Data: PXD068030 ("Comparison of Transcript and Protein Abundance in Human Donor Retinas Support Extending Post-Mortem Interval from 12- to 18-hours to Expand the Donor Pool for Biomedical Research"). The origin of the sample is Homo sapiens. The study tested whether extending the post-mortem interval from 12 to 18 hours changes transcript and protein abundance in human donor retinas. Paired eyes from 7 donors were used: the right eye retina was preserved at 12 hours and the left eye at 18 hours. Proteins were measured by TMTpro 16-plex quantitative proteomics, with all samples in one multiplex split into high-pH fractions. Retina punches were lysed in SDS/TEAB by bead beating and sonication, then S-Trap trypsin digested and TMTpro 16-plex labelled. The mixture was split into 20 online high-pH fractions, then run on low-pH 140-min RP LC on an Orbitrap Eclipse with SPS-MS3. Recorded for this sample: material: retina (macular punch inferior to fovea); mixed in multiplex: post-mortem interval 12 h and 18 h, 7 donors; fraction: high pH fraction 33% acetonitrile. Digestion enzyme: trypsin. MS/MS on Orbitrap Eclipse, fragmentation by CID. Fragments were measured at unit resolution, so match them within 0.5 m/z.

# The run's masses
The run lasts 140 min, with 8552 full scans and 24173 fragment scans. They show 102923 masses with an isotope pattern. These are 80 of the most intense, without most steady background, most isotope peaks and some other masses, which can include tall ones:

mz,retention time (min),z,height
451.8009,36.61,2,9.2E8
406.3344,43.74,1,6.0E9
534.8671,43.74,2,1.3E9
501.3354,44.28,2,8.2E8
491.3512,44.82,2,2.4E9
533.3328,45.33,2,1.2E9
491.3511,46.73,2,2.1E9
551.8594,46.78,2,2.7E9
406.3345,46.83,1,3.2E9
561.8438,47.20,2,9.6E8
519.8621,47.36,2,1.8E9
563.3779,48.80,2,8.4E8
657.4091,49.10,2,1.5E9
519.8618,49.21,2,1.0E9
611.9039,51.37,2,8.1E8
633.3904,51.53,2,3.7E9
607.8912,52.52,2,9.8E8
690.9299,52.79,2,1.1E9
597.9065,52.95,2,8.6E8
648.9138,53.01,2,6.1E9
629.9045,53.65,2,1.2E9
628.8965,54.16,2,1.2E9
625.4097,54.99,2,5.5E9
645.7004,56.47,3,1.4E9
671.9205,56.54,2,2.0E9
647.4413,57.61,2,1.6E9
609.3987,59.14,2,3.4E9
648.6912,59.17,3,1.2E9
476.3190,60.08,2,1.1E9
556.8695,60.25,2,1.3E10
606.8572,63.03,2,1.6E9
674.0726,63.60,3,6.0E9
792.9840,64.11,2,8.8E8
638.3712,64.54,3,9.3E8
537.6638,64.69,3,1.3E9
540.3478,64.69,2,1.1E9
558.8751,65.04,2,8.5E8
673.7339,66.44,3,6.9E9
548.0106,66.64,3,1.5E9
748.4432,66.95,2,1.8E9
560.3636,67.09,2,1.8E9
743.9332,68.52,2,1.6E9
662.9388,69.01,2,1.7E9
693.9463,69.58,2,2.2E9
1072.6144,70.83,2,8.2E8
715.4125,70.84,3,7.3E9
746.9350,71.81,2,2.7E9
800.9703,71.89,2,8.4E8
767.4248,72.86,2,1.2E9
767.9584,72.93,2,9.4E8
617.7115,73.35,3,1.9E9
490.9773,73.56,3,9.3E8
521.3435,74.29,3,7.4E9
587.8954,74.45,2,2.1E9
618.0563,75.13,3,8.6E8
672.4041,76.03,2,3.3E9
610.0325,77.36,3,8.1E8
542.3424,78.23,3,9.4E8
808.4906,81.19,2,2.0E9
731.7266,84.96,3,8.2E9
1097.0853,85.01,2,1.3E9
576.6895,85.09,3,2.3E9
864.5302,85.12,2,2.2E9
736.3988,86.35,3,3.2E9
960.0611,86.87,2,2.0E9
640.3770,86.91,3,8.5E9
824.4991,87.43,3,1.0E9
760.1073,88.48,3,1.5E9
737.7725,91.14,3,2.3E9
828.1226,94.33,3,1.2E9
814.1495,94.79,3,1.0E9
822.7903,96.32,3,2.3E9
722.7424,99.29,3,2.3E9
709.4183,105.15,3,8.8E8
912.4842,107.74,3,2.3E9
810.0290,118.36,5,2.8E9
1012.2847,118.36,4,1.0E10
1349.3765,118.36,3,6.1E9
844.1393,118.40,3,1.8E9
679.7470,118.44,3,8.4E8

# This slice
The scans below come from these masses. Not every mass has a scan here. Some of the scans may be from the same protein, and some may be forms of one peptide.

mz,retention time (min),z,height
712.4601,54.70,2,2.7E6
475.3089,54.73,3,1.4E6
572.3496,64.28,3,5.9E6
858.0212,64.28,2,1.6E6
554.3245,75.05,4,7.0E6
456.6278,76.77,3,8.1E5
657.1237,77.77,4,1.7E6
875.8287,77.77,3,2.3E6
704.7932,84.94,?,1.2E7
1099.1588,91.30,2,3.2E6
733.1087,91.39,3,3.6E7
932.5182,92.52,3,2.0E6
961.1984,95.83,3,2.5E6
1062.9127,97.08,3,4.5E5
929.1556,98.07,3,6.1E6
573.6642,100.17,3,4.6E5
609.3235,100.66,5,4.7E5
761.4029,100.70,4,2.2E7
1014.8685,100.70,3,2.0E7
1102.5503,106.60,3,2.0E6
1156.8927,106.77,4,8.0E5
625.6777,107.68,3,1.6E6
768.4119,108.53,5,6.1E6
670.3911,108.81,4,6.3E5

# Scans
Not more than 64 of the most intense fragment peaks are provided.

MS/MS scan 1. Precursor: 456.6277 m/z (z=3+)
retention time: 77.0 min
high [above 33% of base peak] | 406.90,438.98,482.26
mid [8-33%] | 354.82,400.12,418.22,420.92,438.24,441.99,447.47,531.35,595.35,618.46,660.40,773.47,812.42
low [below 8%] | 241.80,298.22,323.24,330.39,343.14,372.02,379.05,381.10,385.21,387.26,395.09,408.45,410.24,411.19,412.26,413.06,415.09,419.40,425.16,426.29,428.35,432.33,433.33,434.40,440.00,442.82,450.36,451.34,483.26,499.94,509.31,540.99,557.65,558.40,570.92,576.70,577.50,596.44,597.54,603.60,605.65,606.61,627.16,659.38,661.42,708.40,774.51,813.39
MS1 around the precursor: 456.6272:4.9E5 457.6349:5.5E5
Peptide call: (tmtpro)-LIELIGHIR (99%)
Peak assignments:
425.16  y3
482.26  y4
595.35  y5
708.40  y6
354.82  y6 2+
418.22  b1
531.35  b2
660.40  b3
773.47  b4
483.26  y4 13C
596.44  y5 13C
661.42  b3 13C
774.51  b4 13C

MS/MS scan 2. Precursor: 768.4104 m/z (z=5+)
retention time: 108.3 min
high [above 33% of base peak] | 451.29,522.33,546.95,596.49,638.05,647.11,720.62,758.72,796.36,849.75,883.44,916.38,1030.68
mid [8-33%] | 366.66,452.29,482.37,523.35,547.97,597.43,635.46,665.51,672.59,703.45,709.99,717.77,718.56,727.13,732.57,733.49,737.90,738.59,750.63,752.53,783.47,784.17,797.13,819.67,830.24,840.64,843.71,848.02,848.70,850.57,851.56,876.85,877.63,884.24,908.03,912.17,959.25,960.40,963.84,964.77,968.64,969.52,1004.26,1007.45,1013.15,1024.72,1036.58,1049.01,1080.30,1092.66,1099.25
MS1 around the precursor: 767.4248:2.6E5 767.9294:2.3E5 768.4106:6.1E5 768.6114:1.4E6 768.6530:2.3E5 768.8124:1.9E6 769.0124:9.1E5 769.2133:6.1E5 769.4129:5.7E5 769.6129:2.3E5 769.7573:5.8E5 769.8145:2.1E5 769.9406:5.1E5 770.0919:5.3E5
Peptide call: (tmtpro)-LVGEFLEVTC(cam)INPTFIC(cam)DHPQIMSPLAK(tmtpro) (99%)
Peak assignments:
451.29  y1
522.33  y2
635.46  y3
732.57  y4
819.67  y5
1080.30  y16 2+
720.62  y16 3+
758.72  y17 3+
796.36  y18 3+
849.75  y19 3+
883.44  y20 3+
916.38  y21 3+
703.45  b4
1092.66  b7
1013.15  b15 2+
1004.26  b15-H2O 2+
596.49  y8 2+ or b8 2+
452.29  y1 13C
523.35  y2 13C
733.49  y4 13C

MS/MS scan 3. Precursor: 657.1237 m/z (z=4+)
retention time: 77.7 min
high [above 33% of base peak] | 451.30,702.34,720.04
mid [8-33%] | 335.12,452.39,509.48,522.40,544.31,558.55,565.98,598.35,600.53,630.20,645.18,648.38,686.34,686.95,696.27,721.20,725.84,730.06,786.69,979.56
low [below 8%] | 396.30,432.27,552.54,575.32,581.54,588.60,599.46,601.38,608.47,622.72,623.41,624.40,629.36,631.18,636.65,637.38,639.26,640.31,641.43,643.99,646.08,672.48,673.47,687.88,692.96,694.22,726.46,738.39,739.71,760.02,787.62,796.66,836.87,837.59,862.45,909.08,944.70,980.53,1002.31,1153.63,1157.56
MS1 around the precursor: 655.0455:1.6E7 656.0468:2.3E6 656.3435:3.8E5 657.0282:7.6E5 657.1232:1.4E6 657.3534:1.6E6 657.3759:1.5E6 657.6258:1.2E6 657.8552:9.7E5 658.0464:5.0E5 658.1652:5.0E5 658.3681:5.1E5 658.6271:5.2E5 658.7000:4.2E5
Peptide call: (tmtpro)-YGHELLINTLITSGADTAK(tmtpro) (99%)
Peak assignments:
451.30  y1
522.40  y2
623.41  y3
738.39  y4
720.04  y18 3+
509.48  b6 2+
565.98  b7 2+
673.47  b9 2+
730.06  b10 2+
786.69  b11 2+
944.70  b15 2+
452.39  y1 13C

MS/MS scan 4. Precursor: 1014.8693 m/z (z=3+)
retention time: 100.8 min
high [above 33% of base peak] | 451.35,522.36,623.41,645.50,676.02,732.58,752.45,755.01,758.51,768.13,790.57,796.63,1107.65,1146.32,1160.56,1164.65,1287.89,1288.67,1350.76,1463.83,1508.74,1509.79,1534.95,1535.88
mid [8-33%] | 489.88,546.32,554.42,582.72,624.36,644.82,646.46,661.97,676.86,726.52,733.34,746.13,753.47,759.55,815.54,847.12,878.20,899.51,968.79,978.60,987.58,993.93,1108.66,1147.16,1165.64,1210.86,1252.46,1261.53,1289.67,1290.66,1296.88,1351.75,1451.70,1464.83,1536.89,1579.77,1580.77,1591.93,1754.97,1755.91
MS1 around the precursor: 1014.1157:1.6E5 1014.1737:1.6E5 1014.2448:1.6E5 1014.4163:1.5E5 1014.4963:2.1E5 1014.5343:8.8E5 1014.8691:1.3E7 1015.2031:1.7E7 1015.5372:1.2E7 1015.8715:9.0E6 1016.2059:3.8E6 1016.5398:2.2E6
Peptide call: (tmtpro)-GALVLGYEGWLAGYQM(ox)NFETAK(tmtpro) (99%)
Peak assignments:
451.35  y1
522.36  y2
623.41  y3
752.45  y4
899.51  y5
1160.56  y7
1288.67  y8
644.82  y8 2+
1451.70  y9
726.52  y9 2+
1508.74  y10
755.01  y10 2+
1579.77  y11
790.57  y11 2+
847.12  y12 2+
968.79  y14 2+
546.32  b3
645.50  b4
758.51  b5
815.54  b6
978.60  b7
489.88  b7 2+
1107.65  b8
554.42  b8 2+
1164.65  b9
1350.76  b10
1463.83  b11
732.58  b11 2+
1534.95  b12
768.13  b12 2+
1591.93  b13
796.63  b13 2+
1754.97  b14
878.20  b14 2+
1146.32  b18 2+
1210.86  b19 2+
1261.53  b20 2+
1287.89  b21-H2O 2+
1296.88  b21 2+ or y20-H2O 2+
624.36  y3 13C
646.46  b4 13C
753.47  y4 13C
759.55  b5 13C
1108.66  b8 13C
1165.64  b9 13C
1289.67  y8 13C
1351.75  b10 13C
1464.83  b11 13C
1509.79  y10 13C
1535.88  b12 13C
1580.77  y11 13C
1755.91  b14 13C

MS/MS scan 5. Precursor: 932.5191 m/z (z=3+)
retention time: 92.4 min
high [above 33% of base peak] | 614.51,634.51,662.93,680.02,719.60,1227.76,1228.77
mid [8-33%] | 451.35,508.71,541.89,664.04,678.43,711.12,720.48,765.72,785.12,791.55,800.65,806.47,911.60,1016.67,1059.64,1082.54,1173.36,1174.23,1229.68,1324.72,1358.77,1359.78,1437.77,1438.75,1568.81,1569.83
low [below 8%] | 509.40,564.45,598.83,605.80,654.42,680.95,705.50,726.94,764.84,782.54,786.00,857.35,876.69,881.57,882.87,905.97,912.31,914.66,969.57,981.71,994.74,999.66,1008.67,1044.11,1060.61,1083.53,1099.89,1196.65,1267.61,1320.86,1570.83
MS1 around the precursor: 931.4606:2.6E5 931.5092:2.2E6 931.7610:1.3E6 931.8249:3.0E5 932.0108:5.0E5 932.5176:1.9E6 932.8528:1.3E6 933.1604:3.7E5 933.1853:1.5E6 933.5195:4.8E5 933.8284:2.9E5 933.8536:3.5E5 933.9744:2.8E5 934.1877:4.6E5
Peptide call: (tmtpro)-LDC(cam)IYLNAGIMPNPQLNIK(tmtpro) (99%)
Peak assignments:
451.35  y1
564.45  y2
678.43  y3
791.55  y4
1016.67  y6
1227.76  y8
614.51  y8 2+
1358.77  y9
680.02  y9 2+
764.84  y11 2+
800.65  y12 2+
857.35  y13 2+
806.47  b4
969.57  b5
1082.54  b6
541.89  b6 2+
1196.65  b7
1267.61  b8
634.51  b8 2+
1324.72  b9
662.93  b9 2+
1437.77  b10
719.60  b10 2+
1568.81  b11
785.12  b11 2+
1059.64  b16 2+
1173.36  b18 2+
999.66  y6-NH3
881.57  b13-H2O 2+
1083.53  b6 13C
1228.77  y8 13C
1359.78  y9 13C
1438.75  b10 13C
1569.83  b11 13C

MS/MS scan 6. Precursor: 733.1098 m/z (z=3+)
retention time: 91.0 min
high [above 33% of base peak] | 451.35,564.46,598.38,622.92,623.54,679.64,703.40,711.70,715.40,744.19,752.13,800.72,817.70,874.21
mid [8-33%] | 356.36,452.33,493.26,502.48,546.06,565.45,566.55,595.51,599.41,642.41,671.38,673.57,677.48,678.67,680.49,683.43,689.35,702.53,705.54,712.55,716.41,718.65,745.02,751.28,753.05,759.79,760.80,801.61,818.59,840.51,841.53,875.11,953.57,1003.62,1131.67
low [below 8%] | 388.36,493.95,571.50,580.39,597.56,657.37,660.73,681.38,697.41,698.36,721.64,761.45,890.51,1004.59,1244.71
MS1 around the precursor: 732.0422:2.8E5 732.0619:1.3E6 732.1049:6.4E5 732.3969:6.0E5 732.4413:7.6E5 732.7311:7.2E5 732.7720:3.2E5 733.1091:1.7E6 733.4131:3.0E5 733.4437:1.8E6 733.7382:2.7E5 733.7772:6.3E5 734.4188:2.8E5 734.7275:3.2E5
Peptide call: (tmtpro)-VNLTGTIQLLEIM(ox)K(tmtpro) (99%)
Peak assignments:
451.35  y1
598.38  y2
711.70  y3
356.36  y3 2+
840.51  y4
953.57  y5
890.51  b6
1003.62  b7
502.48  b7 2+
1131.67  b8
566.55  b8 2+
1244.71  b9
622.92  b9 2+
679.64  b10 2+
744.19  b11 2+
800.72  b12 2+
874.21  b13 2+
580.39  y2-H2O
761.45  a5
452.33  y1 13C
599.41  y2 13C
712.55  y3 13C
841.53  y4 13C
1004.59  b7 13C

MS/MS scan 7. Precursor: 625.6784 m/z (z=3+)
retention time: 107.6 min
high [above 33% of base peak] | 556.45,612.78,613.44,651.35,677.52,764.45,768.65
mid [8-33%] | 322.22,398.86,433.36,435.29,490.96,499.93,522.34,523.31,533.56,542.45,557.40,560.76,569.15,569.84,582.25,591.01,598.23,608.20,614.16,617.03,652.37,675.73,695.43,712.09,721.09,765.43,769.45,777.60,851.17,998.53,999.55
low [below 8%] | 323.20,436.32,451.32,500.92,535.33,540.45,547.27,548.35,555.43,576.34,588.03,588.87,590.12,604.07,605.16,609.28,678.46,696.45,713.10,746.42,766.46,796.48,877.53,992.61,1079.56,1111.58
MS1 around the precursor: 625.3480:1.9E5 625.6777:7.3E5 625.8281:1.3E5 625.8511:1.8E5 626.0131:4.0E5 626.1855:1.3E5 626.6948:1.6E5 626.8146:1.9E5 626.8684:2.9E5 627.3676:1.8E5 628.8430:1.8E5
Peptide call: (tmtpro)-YNLTSDIIESIFR (99%)
Peak assignments:
322.22  y2
435.29  y3
522.34  y4
651.35  y5
764.45  y6
877.53  y7
992.61  y8
1079.56  y9
540.45  y9 2+
591.01  y10 2+
582.25  b2
695.43  b3
796.48  b4
398.86  b4 2+
998.53  b6
499.93  b6 2+
1111.58  b7
556.45  b7 2+
612.78  b8 2+
677.52  b9 2+
721.09  b10 2+
777.60  b11 2+
851.17  b12 2+
746.42  y6-H2O
490.96  b6-H2O 2+
547.27  b7-H2O 2+
712.09  b10-H2O 2+
768.65  b11-H2O 2+
436.32  y3 13C
523.31  y4 13C
652.37  y5 13C
696.45  b3 13C
765.43  y6 13C
999.55  b6 13C

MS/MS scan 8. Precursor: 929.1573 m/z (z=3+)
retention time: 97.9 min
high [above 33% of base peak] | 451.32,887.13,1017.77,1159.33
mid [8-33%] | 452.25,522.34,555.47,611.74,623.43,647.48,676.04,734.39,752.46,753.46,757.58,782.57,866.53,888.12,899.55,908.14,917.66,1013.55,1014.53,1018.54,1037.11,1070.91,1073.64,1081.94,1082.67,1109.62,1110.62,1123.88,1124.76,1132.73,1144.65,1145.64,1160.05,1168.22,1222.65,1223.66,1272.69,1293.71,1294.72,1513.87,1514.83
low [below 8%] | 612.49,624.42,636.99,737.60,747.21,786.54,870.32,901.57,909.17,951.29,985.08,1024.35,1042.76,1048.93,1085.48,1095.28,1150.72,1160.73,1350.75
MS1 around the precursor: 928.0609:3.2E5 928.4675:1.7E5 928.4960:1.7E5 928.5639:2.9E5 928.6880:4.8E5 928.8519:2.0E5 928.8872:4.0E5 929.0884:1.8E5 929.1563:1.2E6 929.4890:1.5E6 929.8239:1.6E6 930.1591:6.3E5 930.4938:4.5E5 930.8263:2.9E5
Compared with scan 4, the neutral mass is about 257.14 Da lighter. Shared peaks include that scan's y1, y2, y3, y4 and y5. Moved by the same mass, divided by the ion's charge: scan 4's b18 2+ to 1017.77 (b15 2+ here), b19 2+ to 1081.94 (b16 2+ here), b20 2+ to 1132.73 (b17 2+ here).
Peptide call: (tmtpro)-VLGYEGWLAGYQMNFETAK(tmtpro) (99%)
Peak assignments:
451.32  y1
522.34  y2
623.43  y3
752.46  y4
899.55  y5
1013.55  y6
1144.65  y7
1272.69  y8
636.99  y8 2+
747.21  y10 2+
782.57  y11 2+
737.60  b4
866.53  b5
1109.62  b7
555.47  b7 2+
1222.65  b8
1293.71  b9
647.48  b9 2+
1350.75  b10
676.04  b10 2+
1513.87  b11
757.58  b11 2+
887.13  b13 2+
1017.77  b15 2+
1081.94  b16 2+
1132.73  b17 2+
1168.22  b18 2+
734.39  y4-H2O
1159.33  b18-H2O 2+
452.25  y1 13C
624.42  y3 13C
753.46  y4 13C
1014.53  y6 13C
1110.62  b7 13C
1145.64  y7 13C
1223.66  b8 13C
1294.72  b9 13C
1514.83  b11 13C

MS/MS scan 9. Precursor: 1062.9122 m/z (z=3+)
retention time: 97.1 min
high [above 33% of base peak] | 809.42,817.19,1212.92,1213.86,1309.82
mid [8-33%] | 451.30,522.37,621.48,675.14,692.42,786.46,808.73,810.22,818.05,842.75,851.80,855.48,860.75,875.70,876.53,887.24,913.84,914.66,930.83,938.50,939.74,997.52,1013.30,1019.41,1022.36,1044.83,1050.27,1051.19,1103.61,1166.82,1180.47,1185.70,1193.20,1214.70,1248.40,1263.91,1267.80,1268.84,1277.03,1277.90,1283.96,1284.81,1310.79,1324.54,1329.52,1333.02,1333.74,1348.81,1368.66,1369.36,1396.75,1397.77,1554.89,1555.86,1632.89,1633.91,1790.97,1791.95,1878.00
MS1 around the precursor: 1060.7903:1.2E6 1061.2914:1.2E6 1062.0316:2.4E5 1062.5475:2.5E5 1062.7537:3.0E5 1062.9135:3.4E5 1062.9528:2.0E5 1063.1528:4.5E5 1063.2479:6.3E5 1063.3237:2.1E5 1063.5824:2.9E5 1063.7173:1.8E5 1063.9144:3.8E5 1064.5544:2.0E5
Peptide call: (tmtpro)-TIYYNLLYGNISASPEEVYAVAK(tmtpro) (99%)
Peak assignments:
451.30  y1
522.37  y2
621.48  y3
692.42  y4
855.48  y5
1212.92  y8
1309.82  y9
1396.75  y10
1554.89  y12
1185.70  b7
1348.81  b8
1632.89  b11
817.19  b11 2+
860.75  b12 2+
1790.97  b13
1878.00  b14
939.74  b14 2+
1166.82  b18 2+
1248.40  b19 2+
1283.96  b20 2+
1368.66  b22 2+
887.24  b13-H2O 2+
1213.86  y8 13C
1310.79  y9 13C
1397.77  y10 13C
1555.86  y12 13C
1633.91  b11 13C
1791.95  b13 13C

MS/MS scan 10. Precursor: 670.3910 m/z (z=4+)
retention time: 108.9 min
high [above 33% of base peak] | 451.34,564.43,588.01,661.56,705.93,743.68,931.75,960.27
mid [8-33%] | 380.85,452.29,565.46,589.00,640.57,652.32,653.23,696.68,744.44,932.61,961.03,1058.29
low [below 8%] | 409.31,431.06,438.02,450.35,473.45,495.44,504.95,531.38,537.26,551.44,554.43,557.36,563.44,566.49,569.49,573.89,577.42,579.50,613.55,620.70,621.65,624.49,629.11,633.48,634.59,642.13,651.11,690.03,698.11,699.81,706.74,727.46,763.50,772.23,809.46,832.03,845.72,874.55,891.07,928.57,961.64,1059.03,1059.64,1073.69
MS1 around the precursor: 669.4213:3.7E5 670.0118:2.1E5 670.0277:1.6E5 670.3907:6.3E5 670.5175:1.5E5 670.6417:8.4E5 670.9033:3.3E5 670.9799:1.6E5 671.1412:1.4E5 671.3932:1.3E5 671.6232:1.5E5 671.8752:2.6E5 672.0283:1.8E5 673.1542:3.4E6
Peptide call: (tmtpro)-VTEELLFELFHQAGPVIK(tmtpro) (99%)
Peak assignments:
451.34  y1
564.43  y2
380.85  y4 2+
651.11  y9 2+
845.72  y12 2+
832.03  b11 2+
931.75  b13 2+
960.27  b14 2+
1058.29  b16 2+
452.29  y1 13C
565.46  y2 13C

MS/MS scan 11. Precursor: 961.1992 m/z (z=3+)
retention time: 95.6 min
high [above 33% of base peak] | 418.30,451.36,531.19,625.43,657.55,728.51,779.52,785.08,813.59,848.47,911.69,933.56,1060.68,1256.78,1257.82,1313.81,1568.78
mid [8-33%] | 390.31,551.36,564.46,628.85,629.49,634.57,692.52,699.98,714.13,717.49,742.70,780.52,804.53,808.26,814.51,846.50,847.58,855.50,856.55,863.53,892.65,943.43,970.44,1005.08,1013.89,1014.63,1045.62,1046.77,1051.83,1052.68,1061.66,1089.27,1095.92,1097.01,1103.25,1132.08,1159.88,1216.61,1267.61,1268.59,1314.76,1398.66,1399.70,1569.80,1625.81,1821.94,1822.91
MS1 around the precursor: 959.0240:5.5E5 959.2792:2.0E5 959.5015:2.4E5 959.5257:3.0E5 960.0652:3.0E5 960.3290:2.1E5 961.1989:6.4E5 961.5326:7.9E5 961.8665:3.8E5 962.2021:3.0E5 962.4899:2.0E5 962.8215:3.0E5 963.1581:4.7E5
Peptide call: (tmtpro)-FVSGC(cam)DPSIMGIGPVPAISGALK(tmtpro) (99%)
Peak assignments:
451.36  y1
564.46  y2
692.52  y4
779.52  y5
390.31  y5 2+
892.65  y6
1060.68  y8
1256.78  y10
628.85  y10 2+
1313.81  y11
657.55  y11 2+
714.13  y12 2+
742.70  y13 2+
808.26  y14 2+
551.36  b2
970.44  b6
1267.61  b9
634.57  b9 2+
1398.66  b10
699.98  b10 2+
728.51  b11 2+
1568.78  b12
785.08  b12 2+
1625.81  b13
813.59  b13 2+
1821.94  b15
911.69  b15 2+
1095.92  b19 2+
1216.61  b22 2+
1005.08  y18-H2O 2+
804.53  b13-H2O 2+
855.50  b5 or y15-H2O 2+
1159.88  y9 or b21 2+
780.52  y5 13C
1061.66  y8 13C
1257.82  y10 13C
1268.59  b9 13C
1314.76  y11 13C
1399.70  b10 13C
1569.80  b12 13C
1822.91  b15 13C

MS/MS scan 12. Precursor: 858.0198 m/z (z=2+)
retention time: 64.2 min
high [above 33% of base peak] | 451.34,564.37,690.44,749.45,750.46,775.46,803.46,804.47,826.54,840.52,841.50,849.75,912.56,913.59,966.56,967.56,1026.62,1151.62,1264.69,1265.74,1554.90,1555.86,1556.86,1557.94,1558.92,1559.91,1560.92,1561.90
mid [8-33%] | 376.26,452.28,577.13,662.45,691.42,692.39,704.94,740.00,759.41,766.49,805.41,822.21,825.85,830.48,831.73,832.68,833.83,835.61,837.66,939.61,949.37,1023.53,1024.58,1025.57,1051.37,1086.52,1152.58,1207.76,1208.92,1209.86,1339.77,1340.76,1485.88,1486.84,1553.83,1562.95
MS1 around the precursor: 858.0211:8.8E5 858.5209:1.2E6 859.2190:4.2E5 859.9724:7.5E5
Peptide call: (tmtpro)-ASNLLYGQLK(tmtpro) (99%)
Peak assignments:
451.34  y1
564.37  y2
749.45  y4
912.56  y5
1025.57  y6
1339.77  y9
376.26  b1
690.44  b4
803.46  b5
966.56  b6
1023.53  b7
1151.62  b8
1264.69  b9
662.45  a4
452.28  y1 13C
691.42  b4 13C
750.46  y4 13C
804.47  b5 13C
967.56  b6 13C
1024.58  b7 13C
1152.58  b8 13C

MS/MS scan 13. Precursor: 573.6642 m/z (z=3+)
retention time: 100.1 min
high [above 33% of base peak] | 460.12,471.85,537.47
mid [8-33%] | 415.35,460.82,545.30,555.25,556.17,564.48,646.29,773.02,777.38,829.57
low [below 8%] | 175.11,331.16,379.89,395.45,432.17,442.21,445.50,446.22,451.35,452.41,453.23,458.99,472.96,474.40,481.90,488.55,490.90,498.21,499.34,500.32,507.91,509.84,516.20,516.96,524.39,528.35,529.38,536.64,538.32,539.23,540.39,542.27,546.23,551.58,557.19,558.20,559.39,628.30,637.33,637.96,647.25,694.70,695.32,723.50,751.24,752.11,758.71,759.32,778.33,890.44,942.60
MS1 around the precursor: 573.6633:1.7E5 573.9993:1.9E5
Peptide call: (tmtpro)-LGLLGALMAEDGVR (99%)
Peak assignments:
175.11  y1
331.16  y3
446.22  y4
646.29  y6
777.38  y7
890.44  y8
509.84  y10 2+
829.57  b6
415.35  b6 2+
942.60  b7
471.85  b7 2+
537.47  b8 2+
773.02  b13 2+
647.25  y6 13C
778.33  y7 13C

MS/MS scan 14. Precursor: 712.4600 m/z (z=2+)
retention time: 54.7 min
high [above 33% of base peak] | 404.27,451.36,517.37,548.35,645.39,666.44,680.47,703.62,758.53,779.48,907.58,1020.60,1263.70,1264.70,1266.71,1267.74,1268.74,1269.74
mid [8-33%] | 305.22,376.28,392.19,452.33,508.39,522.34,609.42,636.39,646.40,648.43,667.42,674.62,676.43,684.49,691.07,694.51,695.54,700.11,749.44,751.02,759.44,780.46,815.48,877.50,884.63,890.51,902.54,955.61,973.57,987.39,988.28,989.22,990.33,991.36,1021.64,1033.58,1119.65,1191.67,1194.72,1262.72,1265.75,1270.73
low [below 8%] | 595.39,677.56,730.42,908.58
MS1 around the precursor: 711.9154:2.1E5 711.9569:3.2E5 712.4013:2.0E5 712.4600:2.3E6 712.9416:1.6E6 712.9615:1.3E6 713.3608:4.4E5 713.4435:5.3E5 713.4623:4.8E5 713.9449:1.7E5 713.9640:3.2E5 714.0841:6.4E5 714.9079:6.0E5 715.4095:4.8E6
Peptide call: (tmtpro)-VLQIGSAK(tmtpro) (99%)
Peak assignments:
451.36  y1
522.34  y2
609.42  y3
666.44  y4
779.48  y5
907.58  y6
1020.60  y7
404.27  b1
517.37  b2
645.39  b3
758.53  b4
815.48  b5
902.54  b6
973.57  b7
648.43  y4-H2O
890.51  y6-NH3
884.63  b6-H2O
955.61  b7-H2O
376.28  a1
730.42  a4
703.62  precursor-H2O 2+
452.33  y1 13C
646.40  b3 13C
667.42  y4 13C
759.44  b4 13C
780.46  y5 13C
908.58  y6 13C
1021.64  y7 13C

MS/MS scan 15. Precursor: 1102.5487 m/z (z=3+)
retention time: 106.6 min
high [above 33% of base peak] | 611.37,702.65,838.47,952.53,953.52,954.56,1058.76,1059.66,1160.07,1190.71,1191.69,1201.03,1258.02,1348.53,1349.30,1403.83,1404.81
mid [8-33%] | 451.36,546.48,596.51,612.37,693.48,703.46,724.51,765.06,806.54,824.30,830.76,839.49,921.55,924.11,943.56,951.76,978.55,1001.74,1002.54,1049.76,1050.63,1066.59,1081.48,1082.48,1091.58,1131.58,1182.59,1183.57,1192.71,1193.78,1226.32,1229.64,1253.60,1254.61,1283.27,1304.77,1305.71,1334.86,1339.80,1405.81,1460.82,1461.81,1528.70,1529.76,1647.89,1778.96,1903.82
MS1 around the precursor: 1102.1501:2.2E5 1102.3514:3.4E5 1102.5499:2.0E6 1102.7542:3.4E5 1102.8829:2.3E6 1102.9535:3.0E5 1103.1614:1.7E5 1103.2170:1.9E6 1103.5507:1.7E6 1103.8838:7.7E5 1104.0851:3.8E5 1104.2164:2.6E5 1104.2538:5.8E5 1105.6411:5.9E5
Peptide call: (tmtpro)-LSGMLDGLVNVGWMDC(cam)ATQDNLC(cam)K(tmtpro) (99%)
Peak assignments:
451.36  y1
611.37  y2
724.51  y3
838.47  y4
953.52  y5
1081.48  y6
1182.59  y7
1253.60  y8
1528.70  y10
765.06  y10 2+
951.76  y13 2+
1001.74  y14 2+
1058.76  y15 2+
693.48  b4
806.54  b5
921.55  b6
978.55  b7
1091.58  b8
546.48  b8 2+
1190.71  b9
1304.77  b10
1403.83  b11
702.65  b11 2+
1460.82  b12
824.30  b13 2+
1348.53  b22 2+
612.37  y2 13C
839.49  y4 13C
954.56  y5 13C
1082.48  y6 13C
1183.57  y7 13C
1191.69  b9 13C
1254.61  y8 13C
1305.71  b10 13C
1404.81  b11 13C
1461.81  b12 13C
1529.76  y10 13C

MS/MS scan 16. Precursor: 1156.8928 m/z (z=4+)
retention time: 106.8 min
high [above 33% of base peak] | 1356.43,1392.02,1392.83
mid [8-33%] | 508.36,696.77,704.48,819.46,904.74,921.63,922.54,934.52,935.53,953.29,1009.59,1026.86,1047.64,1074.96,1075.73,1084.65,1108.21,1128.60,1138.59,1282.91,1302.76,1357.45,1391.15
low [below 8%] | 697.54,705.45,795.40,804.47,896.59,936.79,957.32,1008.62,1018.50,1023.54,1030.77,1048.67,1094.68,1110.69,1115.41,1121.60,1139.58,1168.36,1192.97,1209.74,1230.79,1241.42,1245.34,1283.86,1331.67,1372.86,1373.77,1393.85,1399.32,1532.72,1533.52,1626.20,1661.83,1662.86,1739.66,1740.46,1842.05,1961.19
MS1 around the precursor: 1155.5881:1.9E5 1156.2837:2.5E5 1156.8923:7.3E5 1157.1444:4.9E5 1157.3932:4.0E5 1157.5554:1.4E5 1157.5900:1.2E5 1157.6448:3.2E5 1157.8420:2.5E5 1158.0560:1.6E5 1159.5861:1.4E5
Peptide call: (tmtpro)-VWVN(deam)GVK(tmtpro)PGVVQYLGETQFAPGQWAGVVLDDPVGK(tmtpro) picked at isotope +1 (90%)
Peak assignments:
508.36  y2
704.48  y4
819.46  y5
934.52  y6
1047.64  y7
1302.76  y10
1842.05  y15
921.63  y15 2+
1030.77  y17 2+
1094.68  y18 2+
804.47  b4
696.77  b7 2+
1018.50  b13 2+
1074.96  b14 2+
1168.36  b16 2+
1282.91  b18 2+
1356.43  b19 2+
1392.02  b20 2+
1739.66  b27 2+
1128.60  y8-H2O
1009.59  b13-H2O 2+
705.45  y4 13C
935.53  y6 13C
1048.67  y7 13C

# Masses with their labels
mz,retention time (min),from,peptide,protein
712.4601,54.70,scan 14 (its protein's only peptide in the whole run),(tmtpro)-VLQIGSAK(tmtpro),WARS2 (rests on one peptide)
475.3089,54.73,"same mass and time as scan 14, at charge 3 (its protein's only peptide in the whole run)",(tmtpro)-VLQIGSAK(tmtpro),WARS2 (rests on one peptide)
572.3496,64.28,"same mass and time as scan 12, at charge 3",(tmtpro)-ASNLLYGQLK(tmtpro),DNAJC10
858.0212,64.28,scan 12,(tmtpro)-ASNLLYGQLK(tmtpro),DNAJC10
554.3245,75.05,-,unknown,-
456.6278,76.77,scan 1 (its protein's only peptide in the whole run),(tmtpro)-LIELIGHIR,MFSD6 (rests on one peptide)
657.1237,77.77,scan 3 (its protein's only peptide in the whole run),(tmtpro)-YGHELLINTLITSGADTAK(tmtpro),ANKRD28 (or a close relative) (rests on one peptide)
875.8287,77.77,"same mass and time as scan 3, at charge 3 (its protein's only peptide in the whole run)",(tmtpro)-YGHELLINTLITSGADTAK(tmtpro),ANKRD28 (or a close relative) (rests on one peptide)
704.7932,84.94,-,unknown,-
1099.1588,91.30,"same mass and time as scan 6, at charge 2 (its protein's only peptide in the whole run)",(tmtpro)-VNLTGTIQLLEIM(ox)K(tmtpro),GALE (rests on one peptide)
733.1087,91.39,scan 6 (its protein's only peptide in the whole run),(tmtpro)-VNLTGTIQLLEIM(ox)K(tmtpro),GALE (rests on one peptide)
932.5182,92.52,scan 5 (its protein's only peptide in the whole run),(tmtpro)-LDC(cam)IYLNAGIMPNPQLNIK(tmtpro),HSD17B7 (rests on one peptide)
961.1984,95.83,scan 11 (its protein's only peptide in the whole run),(tmtpro)-FVSGC(cam)DPSIMGIGPVPAISGALK(tmtpro),ACAA2 (rests on one peptide)
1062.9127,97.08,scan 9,(tmtpro)-TIYYNLLYGNISASPEEVYAVAK(tmtpro),ABCB7
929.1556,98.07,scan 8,(tmtpro)-VLGYEGWLAGYQMNFETAK(tmtpro),VDAC1
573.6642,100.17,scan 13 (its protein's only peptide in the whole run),(tmtpro)-LGLLGALMAEDGVR,SENP3 (rests on one peptide)
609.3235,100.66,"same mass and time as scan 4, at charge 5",(tmtpro)-GALVLGYEGWLAGYQM(ox)NFETAK(tmtpro),VDAC1
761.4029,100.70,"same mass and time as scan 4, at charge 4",(tmtpro)-GALVLGYEGWLAGYQM(ox)NFETAK(tmtpro),VDAC1
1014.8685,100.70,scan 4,(tmtpro)-GALVLGYEGWLAGYQM(ox)NFETAK(tmtpro),VDAC1
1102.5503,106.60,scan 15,(tmtpro)-LSGMLDGLVNVGWMDC(cam)ATQDNLC(cam)K(tmtpro),DNAJC10
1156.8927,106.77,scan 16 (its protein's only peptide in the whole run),(tmtpro)-VWVN(deam)GVK(tmtpro)PGVVQYLGETQFAPGQWAGVVLDDPVGK(tmtpro) picked at isotope +1,CLIP2 (rests on one peptide)
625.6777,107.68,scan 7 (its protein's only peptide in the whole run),(tmtpro)-YNLTSDIIESIFR,GTF2H1 (rests on one peptide)
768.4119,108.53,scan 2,(tmtpro)-LVGEFLEVTC(cam)INPTFIC(cam)DHPQIMSPLAK(tmtpro),KARS1
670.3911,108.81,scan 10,(tmtpro)-VTEELLFELFHQAGPVIK(tmtpro),RBM7

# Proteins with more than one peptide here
- Scans 4 and 8: 2 peptides of Non-selective voltage-gated ion channel VDAC1 (VDAC1, P21796). These scans cover residues 140-161 of its 283 residues.
- Scans 12 and 15: 2 peptides of DnaJ homolog subfamily C member 10 (DNAJC10, Q8IXB1). These scans cover residues 279-302 and 493-502 of its 793 residues.